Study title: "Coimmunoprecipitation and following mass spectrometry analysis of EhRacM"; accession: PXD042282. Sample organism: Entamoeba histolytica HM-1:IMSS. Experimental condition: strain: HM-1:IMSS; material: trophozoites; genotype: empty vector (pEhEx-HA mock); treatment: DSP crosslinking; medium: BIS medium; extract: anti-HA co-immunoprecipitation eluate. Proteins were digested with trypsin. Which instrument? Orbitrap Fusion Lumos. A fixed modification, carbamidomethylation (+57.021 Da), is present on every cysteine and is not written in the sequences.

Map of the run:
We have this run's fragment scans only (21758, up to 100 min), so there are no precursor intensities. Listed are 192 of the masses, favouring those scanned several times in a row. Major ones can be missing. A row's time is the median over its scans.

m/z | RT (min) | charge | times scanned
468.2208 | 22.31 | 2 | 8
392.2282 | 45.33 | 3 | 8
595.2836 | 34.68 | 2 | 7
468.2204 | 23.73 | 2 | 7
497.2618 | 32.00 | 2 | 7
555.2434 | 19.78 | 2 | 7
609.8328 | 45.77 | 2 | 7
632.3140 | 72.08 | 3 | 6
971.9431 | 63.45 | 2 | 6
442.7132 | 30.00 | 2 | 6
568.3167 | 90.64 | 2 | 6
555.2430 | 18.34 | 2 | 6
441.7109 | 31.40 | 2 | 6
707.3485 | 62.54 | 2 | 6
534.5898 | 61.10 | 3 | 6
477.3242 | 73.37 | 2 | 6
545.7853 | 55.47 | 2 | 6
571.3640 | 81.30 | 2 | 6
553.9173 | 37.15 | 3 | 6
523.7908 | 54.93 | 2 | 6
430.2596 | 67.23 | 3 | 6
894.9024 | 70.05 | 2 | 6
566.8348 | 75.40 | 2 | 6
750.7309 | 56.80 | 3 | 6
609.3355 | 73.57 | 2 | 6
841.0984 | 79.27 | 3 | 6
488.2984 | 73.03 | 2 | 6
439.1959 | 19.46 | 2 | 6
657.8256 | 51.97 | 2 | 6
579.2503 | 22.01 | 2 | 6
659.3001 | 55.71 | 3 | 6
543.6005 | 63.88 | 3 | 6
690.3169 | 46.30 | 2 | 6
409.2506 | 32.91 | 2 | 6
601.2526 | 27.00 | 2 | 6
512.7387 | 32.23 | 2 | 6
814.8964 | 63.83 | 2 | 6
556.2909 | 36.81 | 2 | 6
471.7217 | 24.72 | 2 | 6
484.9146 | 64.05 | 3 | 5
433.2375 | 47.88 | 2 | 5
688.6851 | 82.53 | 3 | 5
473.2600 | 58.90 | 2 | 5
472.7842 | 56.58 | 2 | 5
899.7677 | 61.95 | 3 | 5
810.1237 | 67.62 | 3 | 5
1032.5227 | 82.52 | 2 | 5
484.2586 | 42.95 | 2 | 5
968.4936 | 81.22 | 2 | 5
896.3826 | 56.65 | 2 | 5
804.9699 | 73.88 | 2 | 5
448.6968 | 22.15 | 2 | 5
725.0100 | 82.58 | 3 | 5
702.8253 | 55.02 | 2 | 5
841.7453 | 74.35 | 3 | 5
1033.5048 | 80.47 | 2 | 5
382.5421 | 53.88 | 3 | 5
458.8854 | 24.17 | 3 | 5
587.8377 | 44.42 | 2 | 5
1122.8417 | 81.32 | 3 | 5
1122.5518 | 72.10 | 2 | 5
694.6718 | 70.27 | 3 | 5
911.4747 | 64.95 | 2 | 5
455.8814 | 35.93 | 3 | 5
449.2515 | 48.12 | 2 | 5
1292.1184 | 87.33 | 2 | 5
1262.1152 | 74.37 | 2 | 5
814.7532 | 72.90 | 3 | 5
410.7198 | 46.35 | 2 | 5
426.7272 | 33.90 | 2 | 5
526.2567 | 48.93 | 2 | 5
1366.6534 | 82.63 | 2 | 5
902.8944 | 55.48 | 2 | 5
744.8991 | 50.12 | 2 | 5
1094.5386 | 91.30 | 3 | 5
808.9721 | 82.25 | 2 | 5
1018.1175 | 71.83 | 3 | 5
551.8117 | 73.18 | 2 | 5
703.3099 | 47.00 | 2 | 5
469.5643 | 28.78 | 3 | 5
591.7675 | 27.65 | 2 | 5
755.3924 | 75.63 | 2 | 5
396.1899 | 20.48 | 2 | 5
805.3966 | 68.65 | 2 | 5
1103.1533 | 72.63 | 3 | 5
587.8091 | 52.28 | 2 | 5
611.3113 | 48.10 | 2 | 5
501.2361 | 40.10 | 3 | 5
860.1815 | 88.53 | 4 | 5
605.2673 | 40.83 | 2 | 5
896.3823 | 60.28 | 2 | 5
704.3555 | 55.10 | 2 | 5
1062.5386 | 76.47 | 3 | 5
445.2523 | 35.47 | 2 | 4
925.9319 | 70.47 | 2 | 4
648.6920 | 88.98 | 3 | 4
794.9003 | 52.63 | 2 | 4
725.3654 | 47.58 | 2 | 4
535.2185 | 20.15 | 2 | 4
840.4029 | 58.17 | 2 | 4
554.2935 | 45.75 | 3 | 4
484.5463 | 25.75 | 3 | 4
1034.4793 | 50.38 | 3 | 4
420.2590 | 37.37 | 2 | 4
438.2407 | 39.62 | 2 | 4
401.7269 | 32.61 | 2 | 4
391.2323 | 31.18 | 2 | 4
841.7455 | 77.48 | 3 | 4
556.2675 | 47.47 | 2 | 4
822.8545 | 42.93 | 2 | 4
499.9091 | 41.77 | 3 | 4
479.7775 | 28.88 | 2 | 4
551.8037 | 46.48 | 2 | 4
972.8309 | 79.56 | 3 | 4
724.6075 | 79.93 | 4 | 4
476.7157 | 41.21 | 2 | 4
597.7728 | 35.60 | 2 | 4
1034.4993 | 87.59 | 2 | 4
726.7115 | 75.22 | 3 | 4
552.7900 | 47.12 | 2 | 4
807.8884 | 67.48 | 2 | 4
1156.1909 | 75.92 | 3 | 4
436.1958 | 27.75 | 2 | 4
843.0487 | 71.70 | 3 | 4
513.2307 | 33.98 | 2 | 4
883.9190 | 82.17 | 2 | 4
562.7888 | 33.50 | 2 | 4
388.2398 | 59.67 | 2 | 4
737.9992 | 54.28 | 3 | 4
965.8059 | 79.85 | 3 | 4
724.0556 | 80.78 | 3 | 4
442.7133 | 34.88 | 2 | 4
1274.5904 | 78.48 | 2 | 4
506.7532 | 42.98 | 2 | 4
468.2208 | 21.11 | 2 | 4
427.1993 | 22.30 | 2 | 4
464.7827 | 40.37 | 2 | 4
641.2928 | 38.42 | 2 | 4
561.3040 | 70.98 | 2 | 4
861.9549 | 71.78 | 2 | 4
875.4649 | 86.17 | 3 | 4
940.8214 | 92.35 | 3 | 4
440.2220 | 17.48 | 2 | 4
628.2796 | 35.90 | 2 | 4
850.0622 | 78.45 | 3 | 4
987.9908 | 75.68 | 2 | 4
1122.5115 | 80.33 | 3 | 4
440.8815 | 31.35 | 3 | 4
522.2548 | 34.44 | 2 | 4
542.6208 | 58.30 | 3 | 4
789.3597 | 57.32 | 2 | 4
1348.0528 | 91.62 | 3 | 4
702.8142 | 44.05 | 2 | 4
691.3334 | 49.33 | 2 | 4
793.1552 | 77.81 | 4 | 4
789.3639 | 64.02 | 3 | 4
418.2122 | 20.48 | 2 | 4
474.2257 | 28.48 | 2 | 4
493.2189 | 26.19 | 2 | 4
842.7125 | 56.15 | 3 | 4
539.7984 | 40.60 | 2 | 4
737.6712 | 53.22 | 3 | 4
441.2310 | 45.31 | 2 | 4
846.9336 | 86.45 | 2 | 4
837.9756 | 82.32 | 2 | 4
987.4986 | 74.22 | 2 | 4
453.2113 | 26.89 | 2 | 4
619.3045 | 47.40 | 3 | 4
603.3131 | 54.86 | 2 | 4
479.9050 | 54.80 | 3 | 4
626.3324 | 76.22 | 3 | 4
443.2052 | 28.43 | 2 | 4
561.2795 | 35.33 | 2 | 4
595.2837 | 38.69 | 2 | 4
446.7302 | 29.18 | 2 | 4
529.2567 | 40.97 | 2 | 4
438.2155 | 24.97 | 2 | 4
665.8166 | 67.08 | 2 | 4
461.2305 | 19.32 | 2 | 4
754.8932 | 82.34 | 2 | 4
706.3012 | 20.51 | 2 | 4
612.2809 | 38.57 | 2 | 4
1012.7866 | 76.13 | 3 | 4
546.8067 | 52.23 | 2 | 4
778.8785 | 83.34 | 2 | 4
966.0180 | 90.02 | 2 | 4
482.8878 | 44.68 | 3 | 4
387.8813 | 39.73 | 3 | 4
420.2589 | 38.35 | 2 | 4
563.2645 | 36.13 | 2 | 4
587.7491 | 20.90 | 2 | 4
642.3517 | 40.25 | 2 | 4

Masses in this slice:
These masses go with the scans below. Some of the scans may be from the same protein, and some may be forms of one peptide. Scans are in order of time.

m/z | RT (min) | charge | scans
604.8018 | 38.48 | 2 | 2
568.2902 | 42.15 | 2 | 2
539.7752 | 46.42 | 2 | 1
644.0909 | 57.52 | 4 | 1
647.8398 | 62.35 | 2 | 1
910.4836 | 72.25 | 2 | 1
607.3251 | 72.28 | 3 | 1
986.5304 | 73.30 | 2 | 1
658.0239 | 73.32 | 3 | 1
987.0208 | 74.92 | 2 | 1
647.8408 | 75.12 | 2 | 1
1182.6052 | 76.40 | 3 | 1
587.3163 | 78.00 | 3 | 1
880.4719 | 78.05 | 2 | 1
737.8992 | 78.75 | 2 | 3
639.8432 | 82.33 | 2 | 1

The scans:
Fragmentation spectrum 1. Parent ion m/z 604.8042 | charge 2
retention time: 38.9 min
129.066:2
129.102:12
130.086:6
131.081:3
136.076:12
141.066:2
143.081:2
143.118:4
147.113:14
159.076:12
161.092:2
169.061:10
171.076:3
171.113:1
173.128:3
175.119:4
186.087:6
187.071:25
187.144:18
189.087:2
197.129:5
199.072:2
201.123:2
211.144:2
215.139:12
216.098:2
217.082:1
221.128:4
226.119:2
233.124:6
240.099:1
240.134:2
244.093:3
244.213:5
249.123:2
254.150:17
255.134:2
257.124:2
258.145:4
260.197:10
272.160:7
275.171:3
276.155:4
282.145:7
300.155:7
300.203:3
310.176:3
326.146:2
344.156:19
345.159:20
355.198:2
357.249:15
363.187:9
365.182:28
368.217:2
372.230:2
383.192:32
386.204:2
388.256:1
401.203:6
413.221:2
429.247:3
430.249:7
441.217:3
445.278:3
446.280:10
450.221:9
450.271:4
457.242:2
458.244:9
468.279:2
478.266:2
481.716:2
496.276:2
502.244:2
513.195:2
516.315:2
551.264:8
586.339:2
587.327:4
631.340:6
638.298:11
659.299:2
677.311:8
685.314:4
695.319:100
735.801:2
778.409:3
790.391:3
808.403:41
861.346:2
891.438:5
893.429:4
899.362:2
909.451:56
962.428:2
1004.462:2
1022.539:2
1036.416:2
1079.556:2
Marked peaks: 147.113 (y1), 276.155 (y2), 363.187 (y3), 450.221 (y4), 551.264 (y5), 638.298 (y6), 695.319 (y7), 808.403 (y8), 909.451 (y9), 1022.539 (y10), 1079.556 (y11), 187.071 (b2), 300.155 (b3), 401.203 (b4), 129.102 (y1-H2O), 130.086 (y1-NH3), 258.145 (y2-H2O), 677.311 (y7-H2O), 790.391 (y8-H2O), 891.438 (y9-H2O), 169.061 (b2-H2O), 282.145 (b3-H2O), 383.192 (b4-H2O), 496.276 (b5-H2O), 159.076 (a2), 272.160 (a3), 143.118 (internal-GI-CO), 161.092 (internal-ST-CO), 171.076 (internal-ST-H2O), 171.113 (internal-GI), 187.144 (internal-IT-CO), 189.087 (internal-ST), 197.129 (internal-IT-H2O), 199.072 (internal-SE-H2O), 215.139 (internal-IT), 217.082 (internal-SE)
Proposed peptide: EGITLGSTSSEK (prob. 0.99)
From: Actin, putative (EHI_008780, C4M0P2)

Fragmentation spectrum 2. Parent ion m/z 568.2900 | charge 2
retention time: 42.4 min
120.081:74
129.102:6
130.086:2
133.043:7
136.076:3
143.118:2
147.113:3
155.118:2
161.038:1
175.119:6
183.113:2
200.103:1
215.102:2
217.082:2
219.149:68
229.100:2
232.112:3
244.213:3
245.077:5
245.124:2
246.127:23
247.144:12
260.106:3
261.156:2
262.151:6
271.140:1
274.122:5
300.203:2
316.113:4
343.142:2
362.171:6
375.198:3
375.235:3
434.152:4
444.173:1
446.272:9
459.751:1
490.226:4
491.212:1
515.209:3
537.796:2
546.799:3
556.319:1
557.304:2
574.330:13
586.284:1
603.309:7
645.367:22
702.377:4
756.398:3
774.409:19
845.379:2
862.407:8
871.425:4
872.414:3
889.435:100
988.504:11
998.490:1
Marked peaks: 175.119 (y1), 262.151 (y2), 375.235 (y3), 446.272 (y4), 574.330 (y5), 645.367 (y6), 774.409 (y7), 889.435 (y8), 988.504 (y9), 247.144 (b2), 362.171 (b3), 491.212 (b4), 245.124 (y2-NH3), 556.319 (y5-H2O), 557.304 (y5-NH3), 756.398 (y7-H2O), 871.425 (y8-H2O), 872.414 (y8-NH3), 219.149 (a2), 200.103 (internal-AQ), 215.102 (internal-VD), 217.082 (internal-DE-CO), 245.077 (internal-DE), 271.140 (internal-AQA), 316.113 (internal-DEA), 444.173 (internal-DEAQ), 120.081 (Imm-F)
Proposed peptide: FVDEAQAISR (prob. 0.99)
From: Actin, putative (EHI_008780, C4M0P2)
Probable second peptide in the scan: CLCVLDNNK, 2+, precursor 568.27. Ions: 147.113 (y1), 261.156 (y2), 274.122 (b2), 375.198 (y3), 434.152 (b3), 490.226 (y4), 603.309 (y5), 702.377 (y6), 862.407 (y7)

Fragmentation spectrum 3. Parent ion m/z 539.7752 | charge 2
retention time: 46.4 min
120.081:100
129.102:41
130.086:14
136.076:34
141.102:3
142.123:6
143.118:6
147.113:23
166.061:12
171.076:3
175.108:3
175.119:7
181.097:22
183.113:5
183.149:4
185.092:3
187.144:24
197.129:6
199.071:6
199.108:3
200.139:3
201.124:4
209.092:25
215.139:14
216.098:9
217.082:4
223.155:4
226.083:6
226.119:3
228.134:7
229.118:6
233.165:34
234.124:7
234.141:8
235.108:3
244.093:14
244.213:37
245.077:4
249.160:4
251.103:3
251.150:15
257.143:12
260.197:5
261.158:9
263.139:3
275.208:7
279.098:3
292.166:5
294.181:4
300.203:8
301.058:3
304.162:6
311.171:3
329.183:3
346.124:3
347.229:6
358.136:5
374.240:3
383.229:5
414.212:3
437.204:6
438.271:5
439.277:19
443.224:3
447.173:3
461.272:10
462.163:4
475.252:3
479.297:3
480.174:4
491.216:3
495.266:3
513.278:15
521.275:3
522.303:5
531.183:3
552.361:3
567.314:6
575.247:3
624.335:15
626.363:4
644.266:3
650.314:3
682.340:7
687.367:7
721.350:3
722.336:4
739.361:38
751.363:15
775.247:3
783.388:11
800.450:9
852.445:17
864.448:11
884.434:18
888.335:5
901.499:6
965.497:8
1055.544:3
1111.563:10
Marked peaks: 147.113 (y1), 260.197 (y2), 347.229 (y3), 461.272 (y4), 624.335 (y5), 739.361 (y6), 852.445 (y7), 475.252 (y8++), 129.102 (y1-H2O), 130.086 (y1-NH3), 304.162 (y5-NH3++), 721.350 (y6-H2O), 722.336 (y6-NH3), 209.092 (b2-H2O), 437.204 (b4-H2O), 199.108 (a2), 480.174 (internal-DYNS), 136.076 (Imm-Y)
Proposed peptide: EPIDYNSLK (prob. 0.99)
From: Actin, putative (EHI_008780, C4M0P2)
Probable second peptide in the scan: FLNEGGITTDEYKK, 3+, precursor 538.94. Ions: 261.158 (b2), 275.208 (y2), 438.271 (y3), 567.314 (y4), 682.340 (y5), 783.388 (y6), 884.434 (y7), 1111.563 (y10)

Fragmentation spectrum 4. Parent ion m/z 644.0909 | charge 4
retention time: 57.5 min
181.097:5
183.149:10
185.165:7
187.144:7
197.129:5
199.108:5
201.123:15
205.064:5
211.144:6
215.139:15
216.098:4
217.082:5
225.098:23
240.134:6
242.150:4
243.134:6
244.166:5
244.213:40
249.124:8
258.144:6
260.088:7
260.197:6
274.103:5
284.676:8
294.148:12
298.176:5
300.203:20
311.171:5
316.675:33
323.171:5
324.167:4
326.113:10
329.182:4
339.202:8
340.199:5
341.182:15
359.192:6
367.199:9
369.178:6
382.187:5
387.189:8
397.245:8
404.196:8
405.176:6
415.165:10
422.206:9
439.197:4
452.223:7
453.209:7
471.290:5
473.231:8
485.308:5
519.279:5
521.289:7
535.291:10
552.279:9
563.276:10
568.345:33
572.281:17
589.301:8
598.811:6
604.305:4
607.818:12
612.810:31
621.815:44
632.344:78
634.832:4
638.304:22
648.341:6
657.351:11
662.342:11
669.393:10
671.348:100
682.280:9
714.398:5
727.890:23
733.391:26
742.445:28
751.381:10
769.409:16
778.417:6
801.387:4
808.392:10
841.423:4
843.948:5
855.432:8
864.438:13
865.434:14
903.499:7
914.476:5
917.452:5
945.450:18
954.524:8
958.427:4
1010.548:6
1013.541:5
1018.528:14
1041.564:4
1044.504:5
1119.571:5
Marked peaks: 294.148 (y2), 422.206 (y3), 535.291 (y4), 632.344 (y5), 316.675 (y5++), 733.391 (y6), 367.199 (y6++), 903.499 (y8), 1018.528 (y9), 1119.571 (y10), 225.098 (b2), 324.167 (b3), 453.209 (b4), 552.279 (b5), 808.392 (b8), 945.450 (b9), 473.231 (b9++), 572.281 (b11++), 621.815 (b12++), 671.348 (b13++), 727.890 (b14++), 778.417 (b15++), 519.279 (b15+++), 864.438 (b17++), 404.196 (y3-H2O), 405.176 (y3-NH3), 471.290 (y4-CH4SO), 568.345 (y5-CH4SO), 284.676 (y5-CH4SO++), 669.393 (y6-CH4SO), 954.524 (y9-CH4SO), 563.276 (b11-H2O++), 612.810 (b12-H2O++), 662.342 (b13-H2O++), 769.409 (b15-H2O++), 855.432 (b17-H2O++), 181.097 (internal-PT-H2O), 183.149 (internal-PL-CO), 187.144 (internal-IT-CO), 197.129 (internal-IT-H2O), 199.108 (internal-PT), 201.123 (internal-TV), 211.144 (internal-PL), 215.139 (internal-IT), 217.082 (internal-TN(+0.98)), 242.150 (internal-LQ), 274.103 (internal-TN(+0.98)G), 298.176 (internal-PTV), 339.202 (internal-PLQ), 387.189 (internal-ITN(+0.98)G), 397.245 (internal-PTVV)
Proposed peptide: HSVEVAQGHPTVVITN(+0.98)GLTPLQM(+15.99)K (prob. 0.99)
From: Actin, putative (EHI_008780, C4M0P2)

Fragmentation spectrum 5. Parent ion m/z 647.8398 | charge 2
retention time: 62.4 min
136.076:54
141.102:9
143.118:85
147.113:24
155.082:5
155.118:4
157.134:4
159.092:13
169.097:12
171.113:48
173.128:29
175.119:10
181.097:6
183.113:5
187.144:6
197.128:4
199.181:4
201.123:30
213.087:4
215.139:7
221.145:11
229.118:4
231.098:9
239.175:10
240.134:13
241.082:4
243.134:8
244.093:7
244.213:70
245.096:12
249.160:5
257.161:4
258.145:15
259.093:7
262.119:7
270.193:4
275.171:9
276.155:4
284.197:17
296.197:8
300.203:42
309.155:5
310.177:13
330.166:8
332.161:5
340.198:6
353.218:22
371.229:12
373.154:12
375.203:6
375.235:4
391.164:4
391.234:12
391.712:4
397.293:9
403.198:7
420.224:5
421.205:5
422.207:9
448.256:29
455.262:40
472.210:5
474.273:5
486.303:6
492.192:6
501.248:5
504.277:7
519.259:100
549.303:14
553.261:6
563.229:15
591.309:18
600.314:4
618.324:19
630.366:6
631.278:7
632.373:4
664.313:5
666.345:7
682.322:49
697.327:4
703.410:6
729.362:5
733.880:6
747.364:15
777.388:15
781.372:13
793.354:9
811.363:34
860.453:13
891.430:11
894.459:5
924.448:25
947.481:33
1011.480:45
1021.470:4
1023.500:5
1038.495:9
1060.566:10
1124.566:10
Marked peaks: 147.113 (y1), 275.171 (y2), 422.207 (y3), 519.259 (y4), 682.322 (y5), 811.363 (y6), 924.448 (y7), 1011.480 (y8), 1124.566 (y9), 171.113 (b2), 284.197 (b3), 371.229 (b4), 257.161 (y2-H2O), 258.145 (y2-NH3), 455.262 (y4-CH4SO), 501.248 (y4-H2O), 618.324 (y5-CH4SO), 747.364 (y6-CH4SO), 793.354 (y6-H2O), 860.453 (y7-CH4SO), 947.481 (y8-CH4SO), 1060.566 (y9-CH4SO), 353.218 (b4-H2O), 143.118 (a2), 173.128 (internal-LS-CO), 183.113 (internal-LS-H2O), 201.123 (internal-LS), 215.139 (internal-LE-CO), 243.134 (internal-LE), 245.096 (internal-PM(+15.99)), 330.166 (internal-SLE), 373.154 (internal-PM(+15.99)Q), 136.076 (Imm-Y)
Proposed peptide: GILSLEYPM(+15.99)QK (prob. 0.99)
From: Actin, putative (EHI_008780, C4M0P2)
Probable second peptide in the scan: EEFNWSEVTR, 2+, precursor 648.80. Ions: 175.119 (y1), 259.093 (b2), 375.235 (y3), 504.277 (y4), 591.309 (y5), 777.388 (y6), 891.430 (y7), 1038.495 (y8)

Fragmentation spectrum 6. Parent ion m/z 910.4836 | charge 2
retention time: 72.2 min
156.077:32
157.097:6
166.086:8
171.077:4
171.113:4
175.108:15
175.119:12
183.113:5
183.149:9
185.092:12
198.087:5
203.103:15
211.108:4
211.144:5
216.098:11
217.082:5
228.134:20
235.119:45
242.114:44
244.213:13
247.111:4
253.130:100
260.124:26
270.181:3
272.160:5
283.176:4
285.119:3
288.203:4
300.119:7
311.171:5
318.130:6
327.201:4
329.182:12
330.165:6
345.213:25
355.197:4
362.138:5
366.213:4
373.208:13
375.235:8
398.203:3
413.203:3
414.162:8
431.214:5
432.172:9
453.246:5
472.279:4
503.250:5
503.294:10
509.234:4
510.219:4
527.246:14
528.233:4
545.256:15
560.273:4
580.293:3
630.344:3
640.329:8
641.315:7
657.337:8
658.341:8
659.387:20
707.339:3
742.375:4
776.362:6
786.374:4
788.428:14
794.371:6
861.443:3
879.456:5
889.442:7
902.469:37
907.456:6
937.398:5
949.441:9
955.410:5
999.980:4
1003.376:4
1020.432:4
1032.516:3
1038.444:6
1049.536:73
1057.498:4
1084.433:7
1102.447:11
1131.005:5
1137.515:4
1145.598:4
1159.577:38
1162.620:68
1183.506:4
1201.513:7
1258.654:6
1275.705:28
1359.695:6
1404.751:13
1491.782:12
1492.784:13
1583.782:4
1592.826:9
Marked peaks: 175.119 (y1), 288.203 (y2), 375.235 (y3), 503.294 (y4), 659.387 (y6), 788.428 (y7), 902.469 (y8), 1049.536 (y9), 1162.620 (y10), 1275.705 (y11), 1404.751 (y12), 1491.782 (y13), 1592.826 (y14), 228.134 (b2), 329.182 (b3), 545.256 (b5), 658.341 (b6), 1145.598 (y10-NH3), 211.108 (b2-NH3), 311.171 (b3-H2O), 398.203 (b4-H2O), 527.246 (b5-H2O), 528.233 (b5-NH3), 640.329 (b6-H2O), 641.315 (b6-NH3), 630.344 (a6), 300.119 (internal-TSE-H2O), 318.130 (internal-TSE), 330.165 (internal-SEI), 431.214 (internal-TSEI), 432.172 (internal-NTSE), 1492.784 (y13 isotope)
Proposed peptide: INTSEILFNEGVQSIR (prob. 0.99)
From: Actin, putative (EHI_008780, C4M0P2)

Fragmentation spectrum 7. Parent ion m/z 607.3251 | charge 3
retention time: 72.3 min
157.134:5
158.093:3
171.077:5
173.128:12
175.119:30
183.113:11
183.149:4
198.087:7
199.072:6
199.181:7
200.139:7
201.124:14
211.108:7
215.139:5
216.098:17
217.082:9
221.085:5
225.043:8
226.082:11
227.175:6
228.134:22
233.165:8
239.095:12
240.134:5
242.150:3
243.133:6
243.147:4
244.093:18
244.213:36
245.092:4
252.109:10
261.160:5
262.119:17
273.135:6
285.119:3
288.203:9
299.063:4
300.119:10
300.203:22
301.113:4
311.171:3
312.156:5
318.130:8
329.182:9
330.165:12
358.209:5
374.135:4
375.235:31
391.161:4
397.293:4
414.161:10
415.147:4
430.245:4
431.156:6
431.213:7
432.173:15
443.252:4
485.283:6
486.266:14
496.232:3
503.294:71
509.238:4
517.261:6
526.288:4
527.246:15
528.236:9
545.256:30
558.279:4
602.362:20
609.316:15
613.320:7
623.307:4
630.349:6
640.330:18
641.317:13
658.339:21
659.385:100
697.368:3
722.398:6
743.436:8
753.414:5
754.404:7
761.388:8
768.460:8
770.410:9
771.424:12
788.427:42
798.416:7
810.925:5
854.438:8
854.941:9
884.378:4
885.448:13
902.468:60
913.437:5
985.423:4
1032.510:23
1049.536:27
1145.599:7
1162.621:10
The same neutral mass as scan 6, at another charge and at about the same time. The peaks in common include that scan's y2, y3, y4, y6, y7, y8, y9 and y10.
Marked peaks: 175.119 (y1), 288.203 (y2), 375.235 (y3), 503.294 (y4), 602.362 (y5), 659.385 (y6), 788.427 (y7), 902.468 (y8), 1049.536 (y9), 1162.621 (y10), 228.134 (b2), 329.182 (b3), 545.256 (b5), 658.339 (b6), 771.424 (b7), 158.093 (y1-NH3), 358.209 (y3-NH3), 485.283 (y4-H2O), 486.266 (y4-NH3), 243.147 (y4-H2O++), 770.410 (y7-H2O), 885.448 (y8-NH3), 1032.510 (y9-NH3), 1145.599 (y10-NH3), 211.108 (b2-NH3), 311.171 (b3-H2O), 312.156 (b3-NH3), 527.246 (b5-H2O), 640.330 (b6-H2O), 641.317 (b6-NH3), 753.414 (b7-H2O), 754.404 (b7-NH3), 200.139 (a2), 517.261 (a5), 630.349 (a6), 173.128 (internal-SI-CO), 183.113 (internal-SI-H2O), 198.087 (internal-NT-H2O), 199.072 (internal-SE-H2O), 199.181 (internal-IL-CO), 201.124 (internal-SI), 215.139 (internal-EI-CO), 216.098 (internal-NT), 217.082 (internal-SE), 226.082 (internal-NE-H2O), 227.175 (internal-IL), 233.165 (internal-LF-CO), 243.133 (internal-EI), 244.093 (internal-NE), 261.160 (internal-LF), 262.119 (internal-FN), 300.119 (internal-TSE-H2O), 301.113 (internal-NEG), 318.130 (internal-TSE), 330.165 (internal-SEI), 391.161 (internal-FNE), 431.213 (internal-TSEI), 432.173 (internal-NTSE), 443.252 (internal-SEIL)
Proposed peptide: INTSEILFNEGVQSIR (prob. 0.99)
From: Actin, putative (EHI_008780, C4M0P2)
Probable second peptide in the scan: HNPFLILTCDGLYEK, 3+, precursor 607.30. Ions: 252.109 (b2), 496.232 (b4), 609.316 (b5), 722.398 (b6), 884.378 (y7), 985.423 (y8)

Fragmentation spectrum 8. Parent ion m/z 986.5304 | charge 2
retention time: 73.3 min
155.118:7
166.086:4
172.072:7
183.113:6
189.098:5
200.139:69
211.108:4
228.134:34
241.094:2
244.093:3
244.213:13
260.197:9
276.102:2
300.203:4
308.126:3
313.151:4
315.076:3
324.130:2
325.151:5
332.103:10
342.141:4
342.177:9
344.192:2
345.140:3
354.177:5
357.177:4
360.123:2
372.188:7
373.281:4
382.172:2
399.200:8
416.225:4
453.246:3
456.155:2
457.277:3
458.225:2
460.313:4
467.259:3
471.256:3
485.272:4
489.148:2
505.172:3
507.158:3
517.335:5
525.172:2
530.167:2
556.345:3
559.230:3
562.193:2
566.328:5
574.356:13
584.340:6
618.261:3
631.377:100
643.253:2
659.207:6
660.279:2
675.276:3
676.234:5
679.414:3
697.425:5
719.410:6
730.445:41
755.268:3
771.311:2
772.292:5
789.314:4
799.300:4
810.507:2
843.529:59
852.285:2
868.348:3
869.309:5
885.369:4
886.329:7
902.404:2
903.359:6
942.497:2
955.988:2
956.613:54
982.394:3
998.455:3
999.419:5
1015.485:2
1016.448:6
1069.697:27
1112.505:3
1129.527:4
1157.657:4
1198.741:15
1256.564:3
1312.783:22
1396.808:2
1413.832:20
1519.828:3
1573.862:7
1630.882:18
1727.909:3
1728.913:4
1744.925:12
Marked peaks: 260.197 (y2), 373.281 (y3), 460.313 (y4), 517.335 (y5), 574.356 (y6), 631.377 (y7), 730.445 (y8), 843.529 (y9), 956.613 (y10), 1069.697 (y11), 1198.741 (y12), 1312.783 (y13), 1413.832 (y14), 1573.862 (y15), 1630.882 (y16), 1744.925 (y17), 228.134 (b2), 342.177 (b3), 399.200 (b4), 559.230 (b5), 660.279 (b6), 903.359 (b8), 1016.448 (b9), 1129.527 (b10), 556.345 (y6-H2O), 1396.808 (y14-NH3), 1727.909 (y17-NH3), 211.108 (b2-NH3), 325.151 (b3-NH3), 382.172 (b4-NH3), 643.253 (b6-NH3), 886.329 (b8-NH3), 999.419 (b9-NH3), 1112.505 (b10-NH3), 200.139 (a2), 172.072 (internal-NG), 244.093 (internal-NE), 332.103 (internal-NGC), 345.140 (internal-TNE), 357.177 (internal-NEI), 458.225 (internal-TNEI), 505.172 (internal-CTNE), 1728.913 (y17-NH3 isotope)
Proposed peptide: NINGCTNEIILVGGGSLIK (prob. 0.99)
From: Actin, putative (EHI_008780, C4M0P2)

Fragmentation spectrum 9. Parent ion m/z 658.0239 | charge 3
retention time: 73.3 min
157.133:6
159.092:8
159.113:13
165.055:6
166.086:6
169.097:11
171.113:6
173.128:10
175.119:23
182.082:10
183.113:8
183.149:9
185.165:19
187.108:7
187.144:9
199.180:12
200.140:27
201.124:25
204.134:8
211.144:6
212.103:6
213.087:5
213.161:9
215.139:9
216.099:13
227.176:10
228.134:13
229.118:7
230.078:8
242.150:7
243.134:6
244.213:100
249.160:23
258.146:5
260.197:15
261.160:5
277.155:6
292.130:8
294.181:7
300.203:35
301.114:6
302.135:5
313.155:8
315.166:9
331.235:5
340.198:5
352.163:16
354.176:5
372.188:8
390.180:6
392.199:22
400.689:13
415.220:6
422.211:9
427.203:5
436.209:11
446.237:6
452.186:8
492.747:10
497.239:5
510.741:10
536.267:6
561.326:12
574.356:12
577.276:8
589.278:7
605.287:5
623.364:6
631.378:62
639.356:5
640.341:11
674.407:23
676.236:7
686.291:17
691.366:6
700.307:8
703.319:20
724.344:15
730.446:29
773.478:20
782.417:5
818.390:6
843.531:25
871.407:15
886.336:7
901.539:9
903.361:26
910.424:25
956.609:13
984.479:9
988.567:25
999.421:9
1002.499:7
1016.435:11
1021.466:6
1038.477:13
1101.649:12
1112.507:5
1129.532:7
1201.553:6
Same neutral mass as scan 8, in a different charge state and at about the same time. Recurring here: that scan's b8, b10, y2, y6, y7, y8, y9 and y10.
Marked peaks: 260.197 (y2), 187.144 (y3++), 574.356 (y6), 631.378 (y7), 730.446 (y8), 843.531 (y9), 956.609 (y10), 228.134 (b2), 903.361 (b8), 1129.532 (b10), 886.336 (b8-NH3), 999.421 (b9-NH3), 1112.507 (b10-NH3), 200.140 (a2), 258.146 (internal-GSL), 315.166 (internal-GGSL)
Proposed peptide: NINGCTNEIILVGGGSLIK (prob. 0.99)
From: Actin, putative (EHI_008780, C4M0P2)
Probable second peptide in the scan: IYQWFMGVDR, 2+, precursor 657.82. Ions: 175.119 (y1), 277.155 (b2), 446.237 (y4), 577.276 (y5), 724.344 (y6), 910.424 (y7), 1038.477 (y8), 1201.553 (y9)

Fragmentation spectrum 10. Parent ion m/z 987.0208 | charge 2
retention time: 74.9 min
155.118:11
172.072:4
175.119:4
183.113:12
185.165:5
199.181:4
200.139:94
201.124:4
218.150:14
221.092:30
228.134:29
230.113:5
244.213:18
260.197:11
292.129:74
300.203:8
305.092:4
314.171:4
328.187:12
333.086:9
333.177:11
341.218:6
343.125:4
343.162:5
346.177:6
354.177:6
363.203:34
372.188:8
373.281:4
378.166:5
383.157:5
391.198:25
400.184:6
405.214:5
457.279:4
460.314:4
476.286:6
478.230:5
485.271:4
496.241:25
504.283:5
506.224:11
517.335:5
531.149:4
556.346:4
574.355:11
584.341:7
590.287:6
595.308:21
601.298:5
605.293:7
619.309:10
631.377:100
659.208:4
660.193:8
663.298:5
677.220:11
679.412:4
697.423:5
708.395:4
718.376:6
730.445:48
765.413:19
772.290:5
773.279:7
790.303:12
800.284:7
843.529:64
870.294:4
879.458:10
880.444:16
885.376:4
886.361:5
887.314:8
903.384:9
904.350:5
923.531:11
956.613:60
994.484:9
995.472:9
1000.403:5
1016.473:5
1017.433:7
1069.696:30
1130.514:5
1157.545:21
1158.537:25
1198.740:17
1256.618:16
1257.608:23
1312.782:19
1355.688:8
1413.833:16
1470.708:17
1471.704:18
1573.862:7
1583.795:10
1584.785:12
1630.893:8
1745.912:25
Against scan 9, this peptide measures about 0.98 Da heavier. Shared peaks include scan 9's b2, y2, y6, y7, y8, y9 and y10. Moved by the same mass: scan 9's b8 to 904.350, b10 to 1130.514.
Marked peaks: 260.197 (y2), 373.281 (y3), 460.314 (y4), 517.335 (y5), 574.355 (y6), 631.377 (y7), 730.445 (y8), 843.529 (y9), 956.613 (y10), 1069.696 (y11), 1198.740 (y12), 1312.782 (y13), 1413.833 (y14), 1573.862 (y15), 1630.893 (y16), 1745.912 (y17), 228.134 (b2), 343.162 (b3), 400.184 (b4), 904.350 (b8), 1017.433 (b9), 1130.514 (b10), 556.346 (y6-H2O), 383.157 (b4-NH3), 887.314 (b8-NH3), 1000.403 (b9-NH3), 200.139 (a2), 372.188 (a4), 172.072 (internal-GGG), 183.113 (internal-SL-H2O), 201.124 (internal-SL), 333.086 (internal-N(+0.98)GC)
Proposed peptide: NIN(+0.98)GCTNEIILVGGGSLIK (prob. 0.99)
From: Actin, putative (EHI_008780, C4M0P2)

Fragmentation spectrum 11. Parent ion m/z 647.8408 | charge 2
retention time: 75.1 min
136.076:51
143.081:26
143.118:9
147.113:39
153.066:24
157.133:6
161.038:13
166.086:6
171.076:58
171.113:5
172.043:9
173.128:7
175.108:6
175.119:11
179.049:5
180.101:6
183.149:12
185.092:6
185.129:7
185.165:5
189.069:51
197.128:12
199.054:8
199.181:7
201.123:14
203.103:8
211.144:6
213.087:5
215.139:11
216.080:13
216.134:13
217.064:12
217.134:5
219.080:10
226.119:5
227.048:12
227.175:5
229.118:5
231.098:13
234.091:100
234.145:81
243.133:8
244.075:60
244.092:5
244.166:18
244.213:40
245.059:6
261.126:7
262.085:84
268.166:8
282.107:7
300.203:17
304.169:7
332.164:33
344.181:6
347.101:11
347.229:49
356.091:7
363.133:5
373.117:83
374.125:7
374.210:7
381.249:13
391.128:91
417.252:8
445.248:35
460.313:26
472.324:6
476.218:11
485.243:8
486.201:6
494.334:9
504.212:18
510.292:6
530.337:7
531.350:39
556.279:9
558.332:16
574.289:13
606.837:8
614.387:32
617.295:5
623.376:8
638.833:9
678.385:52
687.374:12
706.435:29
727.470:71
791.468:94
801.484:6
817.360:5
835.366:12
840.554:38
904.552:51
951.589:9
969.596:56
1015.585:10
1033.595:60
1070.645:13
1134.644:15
Marked peaks: 147.113 (y1), 234.145 (y2), 347.229 (y3), 460.313 (y4), 531.350 (y5), 678.385 (y6), 791.468 (y7), 904.552 (y8), 1033.595 (y9), 1134.644 (y10), 262.085 (b2), 391.128 (b3), 504.212 (b4), 617.295 (b5), 835.366 (b7), 216.134 (y2-H2O), 614.387 (y6-CH4SO), 727.470 (y7-CH4SO), 840.554 (y8-CH4SO), 969.596 (y9-CH4SO), 1015.585 (y9-H2O), 1070.645 (y10-CH4SO), 244.075 (b2-H2O), 373.117 (b3-H2O), 486.201 (b4-H2O), 817.360 (b7-H2O), 234.091 (a2), 363.133 (a3), 476.218 (a4), 638.833 (precursor-H2O++), 157.133 (internal-AL-CO), 173.128 (internal-LS-CO), 185.129 (internal-AL), 199.181 (internal-IL-CO), 201.123 (internal-LS), 203.103 (internal-TE-CO), 213.087 (internal-TE-H2O), 215.139 (internal-EI-CO), 219.080 (internal-M(+15.99)A), 227.175 (internal-IL), 231.098 (internal-TE), 243.133 (internal-EI), 261.126 (internal-LM(+15.99)), 332.164 (internal-LM(+15.99)A), 344.181 (internal-TEI), 374.210 (internal-ILM(+15.99)), 445.248 (internal-ILM(+15.99)A)
Proposed peptide: CTEILM(+15.99)ALLSK (prob. 0.99)
From: Actin, putative (EHI_008780, C4M0P2)

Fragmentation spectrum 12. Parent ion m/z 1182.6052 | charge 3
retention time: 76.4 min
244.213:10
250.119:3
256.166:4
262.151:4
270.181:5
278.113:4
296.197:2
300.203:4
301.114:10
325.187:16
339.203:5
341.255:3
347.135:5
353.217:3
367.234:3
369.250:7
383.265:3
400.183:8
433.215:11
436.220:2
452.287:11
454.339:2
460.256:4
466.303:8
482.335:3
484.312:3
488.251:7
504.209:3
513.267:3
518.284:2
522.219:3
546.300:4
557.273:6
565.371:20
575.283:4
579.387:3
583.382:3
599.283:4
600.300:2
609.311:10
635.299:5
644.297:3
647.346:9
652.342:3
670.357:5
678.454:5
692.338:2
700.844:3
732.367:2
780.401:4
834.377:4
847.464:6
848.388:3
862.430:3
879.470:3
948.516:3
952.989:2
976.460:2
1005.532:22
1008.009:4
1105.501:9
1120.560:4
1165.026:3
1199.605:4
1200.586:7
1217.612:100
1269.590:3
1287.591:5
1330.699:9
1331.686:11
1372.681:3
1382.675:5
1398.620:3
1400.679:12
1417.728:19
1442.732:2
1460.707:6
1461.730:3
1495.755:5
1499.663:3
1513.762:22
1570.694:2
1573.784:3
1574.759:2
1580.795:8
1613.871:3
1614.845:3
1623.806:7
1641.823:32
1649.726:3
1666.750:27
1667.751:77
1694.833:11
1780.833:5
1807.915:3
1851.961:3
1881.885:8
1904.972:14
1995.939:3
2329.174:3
Marked peaks: 262.151 (y2), 433.215 (y4), 546.300 (y5), 647.346 (y6), 847.464 (y8), 948.516 (y9), 1005.532 (y10), 1120.560 (y11), 1217.612 (y12), 609.311 (y12++), 1330.699 (y13), 1417.728 (y14), 1580.795 (y15), 1694.833 (y16), 1807.915 (y17), 1904.972 (y18), 952.989 (y18++), 522.219 (b5), 635.299 (b6), 862.430 (b8), 1287.591 (b12), 644.297 (b12++), 1400.679 (b13), 700.844 (b13++), 1513.762 (b14), 1641.823 (b15), 1851.961 (b17), 2329.174 (b21), 1199.605 (y12-H2O), 600.300 (y12-H2O++), 1008.009 (y19-H2O++), 504.209 (b5-H2O), 1269.590 (b12-H2O), 1382.675 (b13-H2O), 1495.755 (b14-H2O), 1623.806 (b15-H2O), 1372.681 (a13), 250.119 (internal-NY-CO), 278.113 (internal-NY), 325.187 (internal-PIN), 339.203 (internal-IQP), 452.287 (internal-LIQP), 488.251 (internal-PINY), 575.283 (internal-PINYS)
Proposed peptide: EATGYIQVSHNSLIQPINYSLPDGTSLTIGNSR (prob. 0.99)
From: Actin, putative (EHI_008780, C4M0P2)

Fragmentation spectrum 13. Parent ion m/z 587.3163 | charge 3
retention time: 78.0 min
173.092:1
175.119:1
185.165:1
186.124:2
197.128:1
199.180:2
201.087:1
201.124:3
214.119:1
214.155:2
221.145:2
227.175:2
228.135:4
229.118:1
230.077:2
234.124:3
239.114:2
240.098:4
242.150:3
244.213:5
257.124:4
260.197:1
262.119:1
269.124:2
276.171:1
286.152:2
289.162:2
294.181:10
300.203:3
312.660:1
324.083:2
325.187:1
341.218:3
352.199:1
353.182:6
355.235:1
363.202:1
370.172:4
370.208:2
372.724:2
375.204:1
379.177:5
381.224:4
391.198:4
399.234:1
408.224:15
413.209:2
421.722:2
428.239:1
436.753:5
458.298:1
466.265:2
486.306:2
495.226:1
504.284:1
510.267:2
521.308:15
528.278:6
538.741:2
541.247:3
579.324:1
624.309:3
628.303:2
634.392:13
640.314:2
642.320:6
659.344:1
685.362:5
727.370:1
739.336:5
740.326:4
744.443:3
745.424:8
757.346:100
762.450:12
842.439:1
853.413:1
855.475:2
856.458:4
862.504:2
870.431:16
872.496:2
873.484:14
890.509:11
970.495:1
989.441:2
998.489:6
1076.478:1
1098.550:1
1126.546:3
Marked peaks: 294.181 (y2), 408.224 (y3), 521.308 (y4), 634.392 (y5), 762.450 (y6), 890.509 (y7), 286.152 (b2), 399.234 (b3), 528.278 (b4), 642.320 (b5), 757.346 (b6), 379.177 (b6++), 870.431 (b7), 998.489 (b8), 1126.546 (b9), 276.171 (y2-H2O), 391.198 (y3-NH3), 504.284 (y4-NH3), 745.424 (y6-NH3), 873.484 (y7-NH3), 269.124 (b2-NH3), 381.224 (b3-H2O), 510.267 (b4-H2O), 624.309 (b5-H2O), 312.660 (b5-H2O++), 739.336 (b6-H2O), 740.326 (b6-NH3), 370.172 (b6-H2O++), 853.413 (b7-NH3), 842.439 (a7), 970.495 (a8), 1098.550 (a9), 199.180 (internal-LL-CO), 201.124 (internal-DI-CO), 214.155 (internal-IQ-CO), 227.175 (internal-LL), 228.135 (internal-LN), 229.118 (internal-DI), 230.077 (internal-ND), 234.124 (internal-NF-CO), 242.150 (internal-IQ), 257.124 (internal-QQ), 262.119 (internal-NF), 341.218 (internal-LLN), 355.235 (internal-QLL), 370.208 (internal-IQQ), 375.204 (internal-LNF)
Proposed peptide: ERIENDIQQLLNFK (prob. 0.99)
From: Actin, putative (EHI_008780, C4M0P2)

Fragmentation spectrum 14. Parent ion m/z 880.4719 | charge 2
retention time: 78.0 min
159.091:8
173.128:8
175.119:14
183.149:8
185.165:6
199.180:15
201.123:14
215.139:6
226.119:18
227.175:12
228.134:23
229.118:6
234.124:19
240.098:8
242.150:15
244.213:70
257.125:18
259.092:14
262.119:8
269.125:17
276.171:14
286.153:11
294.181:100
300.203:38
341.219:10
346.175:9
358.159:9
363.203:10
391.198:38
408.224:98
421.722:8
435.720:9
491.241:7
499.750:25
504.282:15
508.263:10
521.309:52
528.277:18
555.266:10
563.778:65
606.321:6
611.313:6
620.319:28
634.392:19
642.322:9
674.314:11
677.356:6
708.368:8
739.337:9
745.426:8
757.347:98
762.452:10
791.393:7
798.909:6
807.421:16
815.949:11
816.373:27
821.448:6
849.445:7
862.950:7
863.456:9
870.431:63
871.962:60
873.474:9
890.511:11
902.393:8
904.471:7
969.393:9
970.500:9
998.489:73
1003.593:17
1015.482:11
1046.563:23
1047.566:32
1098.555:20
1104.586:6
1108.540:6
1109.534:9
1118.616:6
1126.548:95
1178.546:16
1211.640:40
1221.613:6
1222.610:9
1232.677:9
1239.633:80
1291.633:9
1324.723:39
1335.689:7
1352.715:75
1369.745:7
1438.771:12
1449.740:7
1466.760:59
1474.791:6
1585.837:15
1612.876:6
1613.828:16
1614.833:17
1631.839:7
Same neutral mass as scan 13, at another charge and at about the same time. Shared peaks include that scan's b8, b9, y2, y3, y4, y5, y6 and y7.
Marked peaks: 294.181 (y2), 408.224 (y3), 521.309 (y4), 634.392 (y5), 762.452 (y6), 890.511 (y7), 1003.593 (y8), 1118.616 (y9), 1474.791 (y12), 815.949 (y13++), 286.153 (b2), 528.277 (b4), 642.322 (b5), 757.347 (b6), 870.431 (b7), 435.720 (b7++), 998.489 (b8), 499.750 (b8++), 1126.548 (b9), 563.778 (b9++), 1239.633 (b10), 620.319 (b10++), 1352.715 (b11), 1466.760 (b12), 1613.828 (b13), 807.421 (b13++), 276.171 (y2-H2O), 391.198 (y3-NH3), 504.282 (y4-NH3), 745.426 (y6-NH3), 1612.876 (y13-H2O), 269.125 (b2-NH3), 739.337 (b6-H2O), 491.241 (b8-NH3++), 1108.540 (b9-H2O), 555.266 (b9-NH3++), 1221.613 (b10-H2O), 1222.610 (b10-NH3), 611.313 (b10-H2O++), 1335.689 (b11-NH3), 1449.740 (b12-NH3), 798.909 (b13-NH3++), 970.500 (a8), 1098.555 (a9), 1211.640 (a10), 1324.723 (a11), 1438.771 (a12), 1585.837 (a13), 871.962 (precursor-NH3++), 199.180 (internal-LL-CO), 201.123 (internal-DI-CO), 227.175 (internal-LL), 228.134 (internal-LN), 229.118 (internal-DI), 234.124 (internal-NF-CO), 242.150 (internal-IQ), 257.125 (internal-QQ), 262.119 (internal-NF), 341.219 (internal-LLN), 1614.833 (b13 isotope)
Proposed peptide: ERIENDIQQLLNFK (prob. 0.99)
From: Actin, putative (EHI_008780, C4M0P2)

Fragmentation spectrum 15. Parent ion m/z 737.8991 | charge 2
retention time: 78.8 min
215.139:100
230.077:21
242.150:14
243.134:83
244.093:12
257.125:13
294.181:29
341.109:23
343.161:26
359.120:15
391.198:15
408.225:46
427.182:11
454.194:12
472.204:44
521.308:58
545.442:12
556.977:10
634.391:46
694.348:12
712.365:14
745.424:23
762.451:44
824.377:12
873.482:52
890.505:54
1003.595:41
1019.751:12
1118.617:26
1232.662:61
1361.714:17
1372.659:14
Against scan 13, the neutral mass is about 285.14 Da lighter. Shared peaks include scan 13's y2, y3, y4, y5, y6 and y7. Shifted by that mass: scan 13's b4 to 243.134 (b2 here), b6 to 472.204 (b4 here).
Marked peaks: 294.181 (y2), 408.225 (y3), 521.308 (y4), 634.391 (y5), 762.451 (y6), 890.505 (y7), 1003.595 (y8), 1118.617 (y9), 1232.662 (y10), 1361.714 (y11), 243.134 (b2), 472.204 (b4), 391.198 (y3-NH3), 745.424 (y6-NH3), 873.482 (y7-NH3), 454.194 (b4-H2O), 824.377 (b7-NH3), 215.139 (a2), 230.077 (internal-ND), 242.150 (internal-IQ), 244.093 (internal-EN), 257.125 (internal-QQ), 341.109 (internal-END-H2O), 343.161 (internal-NDI), 359.120 (internal-END)
Proposed peptide: IENDIQQLLNFK (prob. 0.99)
From: Actin, putative (EHI_008780, C4M0P2)

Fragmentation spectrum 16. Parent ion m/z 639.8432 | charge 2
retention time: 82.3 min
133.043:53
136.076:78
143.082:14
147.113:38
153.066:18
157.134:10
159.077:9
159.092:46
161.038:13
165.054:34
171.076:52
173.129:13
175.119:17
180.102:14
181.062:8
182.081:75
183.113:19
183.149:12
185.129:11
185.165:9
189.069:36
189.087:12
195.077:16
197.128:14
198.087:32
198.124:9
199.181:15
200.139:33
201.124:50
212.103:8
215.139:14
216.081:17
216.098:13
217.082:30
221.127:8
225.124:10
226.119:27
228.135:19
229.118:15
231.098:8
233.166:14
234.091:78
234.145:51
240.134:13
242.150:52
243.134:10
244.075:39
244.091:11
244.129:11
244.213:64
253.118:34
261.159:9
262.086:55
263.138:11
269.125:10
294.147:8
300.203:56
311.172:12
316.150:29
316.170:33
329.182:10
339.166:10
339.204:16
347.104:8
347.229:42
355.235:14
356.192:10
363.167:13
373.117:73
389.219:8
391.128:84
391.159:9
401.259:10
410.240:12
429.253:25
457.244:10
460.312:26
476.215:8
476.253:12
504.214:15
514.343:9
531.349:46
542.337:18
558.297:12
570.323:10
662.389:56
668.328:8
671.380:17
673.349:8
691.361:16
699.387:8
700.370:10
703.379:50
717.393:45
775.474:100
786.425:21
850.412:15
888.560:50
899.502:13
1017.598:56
Against scan 11, this peptide measures about 16.00 Da lighter. Recurring here: that scan's b2, b3, b4, y1, y2, y3, y4 and y5. Shifted by that mass: that scan's y6 to 662.389, y7 to 775.474, y8 to 888.560, y9 to 1017.598.
Marked peaks: 147.113 (y1), 234.145 (y2), 347.229 (y3), 460.312 (y4), 531.349 (y5), 662.389 (y6), 775.474 (y7), 888.560 (y8), 1017.598 (y9), 262.086 (b2), 391.128 (b3), 504.214 (b4), 244.075 (b2-H2O), 373.117 (b3-H2O), 133.043 (a1), 234.091 (a2), 476.215 (a4), 316.170 (internal-LMA), 429.253 (internal-ILMA)
Proposed peptide: CTEILMALLSK (prob. 0.99)
From: Actin, putative (EHI_008780, C4M0P2)

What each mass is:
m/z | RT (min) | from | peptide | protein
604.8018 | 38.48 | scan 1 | EGITLGSTSSEK | Actin, putative (C4M0P2)
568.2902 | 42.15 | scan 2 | FVDEAQAISR | Actin, putative (C4M0P2)
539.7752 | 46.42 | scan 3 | EPIDYNSLK | Actin, putative (C4M0P2)
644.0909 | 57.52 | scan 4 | HSVEVAQGHPTVVITN(+0.98)GLTPLQM(+15.99)K | Actin, putative (C4M0P2)
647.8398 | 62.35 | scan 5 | GILSLEYPM(+15.99)QK | Actin, putative (C4M0P2)
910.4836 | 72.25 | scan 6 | INTSEILFNEGVQSIR | Actin, putative (C4M0P2)
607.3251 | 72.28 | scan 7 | INTSEILFNEGVQSIR | Actin, putative (C4M0P2)
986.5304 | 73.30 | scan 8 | NINGCTNEIILVGGGSLIK | Actin, putative (C4M0P2)
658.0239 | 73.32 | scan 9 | NINGCTNEIILVGGGSLIK | Actin, putative (C4M0P2)
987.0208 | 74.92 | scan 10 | NIN(+0.98)GCTNEIILVGGGSLIK | Actin, putative (C4M0P2)
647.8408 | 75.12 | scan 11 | CTEILM(+15.99)ALLSK | Actin, putative (C4M0P2)
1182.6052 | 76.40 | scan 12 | EATGYIQVSHNSLIQPINYSLPDGTSLTIGNSR | Actin, putative (C4M0P2)
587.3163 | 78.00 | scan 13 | ERIENDIQQLLNFK | Actin, putative (C4M0P2)
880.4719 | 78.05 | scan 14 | ERIENDIQQLLNFK | Actin, putative (C4M0P2)
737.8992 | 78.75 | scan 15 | IENDIQQLLNFK | Actin, putative (C4M0P2)
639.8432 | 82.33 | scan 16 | CTEILMALLSK | Actin, putative (C4M0P2)

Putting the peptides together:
- Scans 1, 2, 3, 4, 5, 6, 7, 8, 9, 10, 11, 12, 13, 14, 15 and 16: 11 peptides of Actin, putative (EHI_008780, C4M0P2). These scans cover residues 477-496, 501-550, 592-614, 622-654, 684-702 and 706-719 of its 763 residues.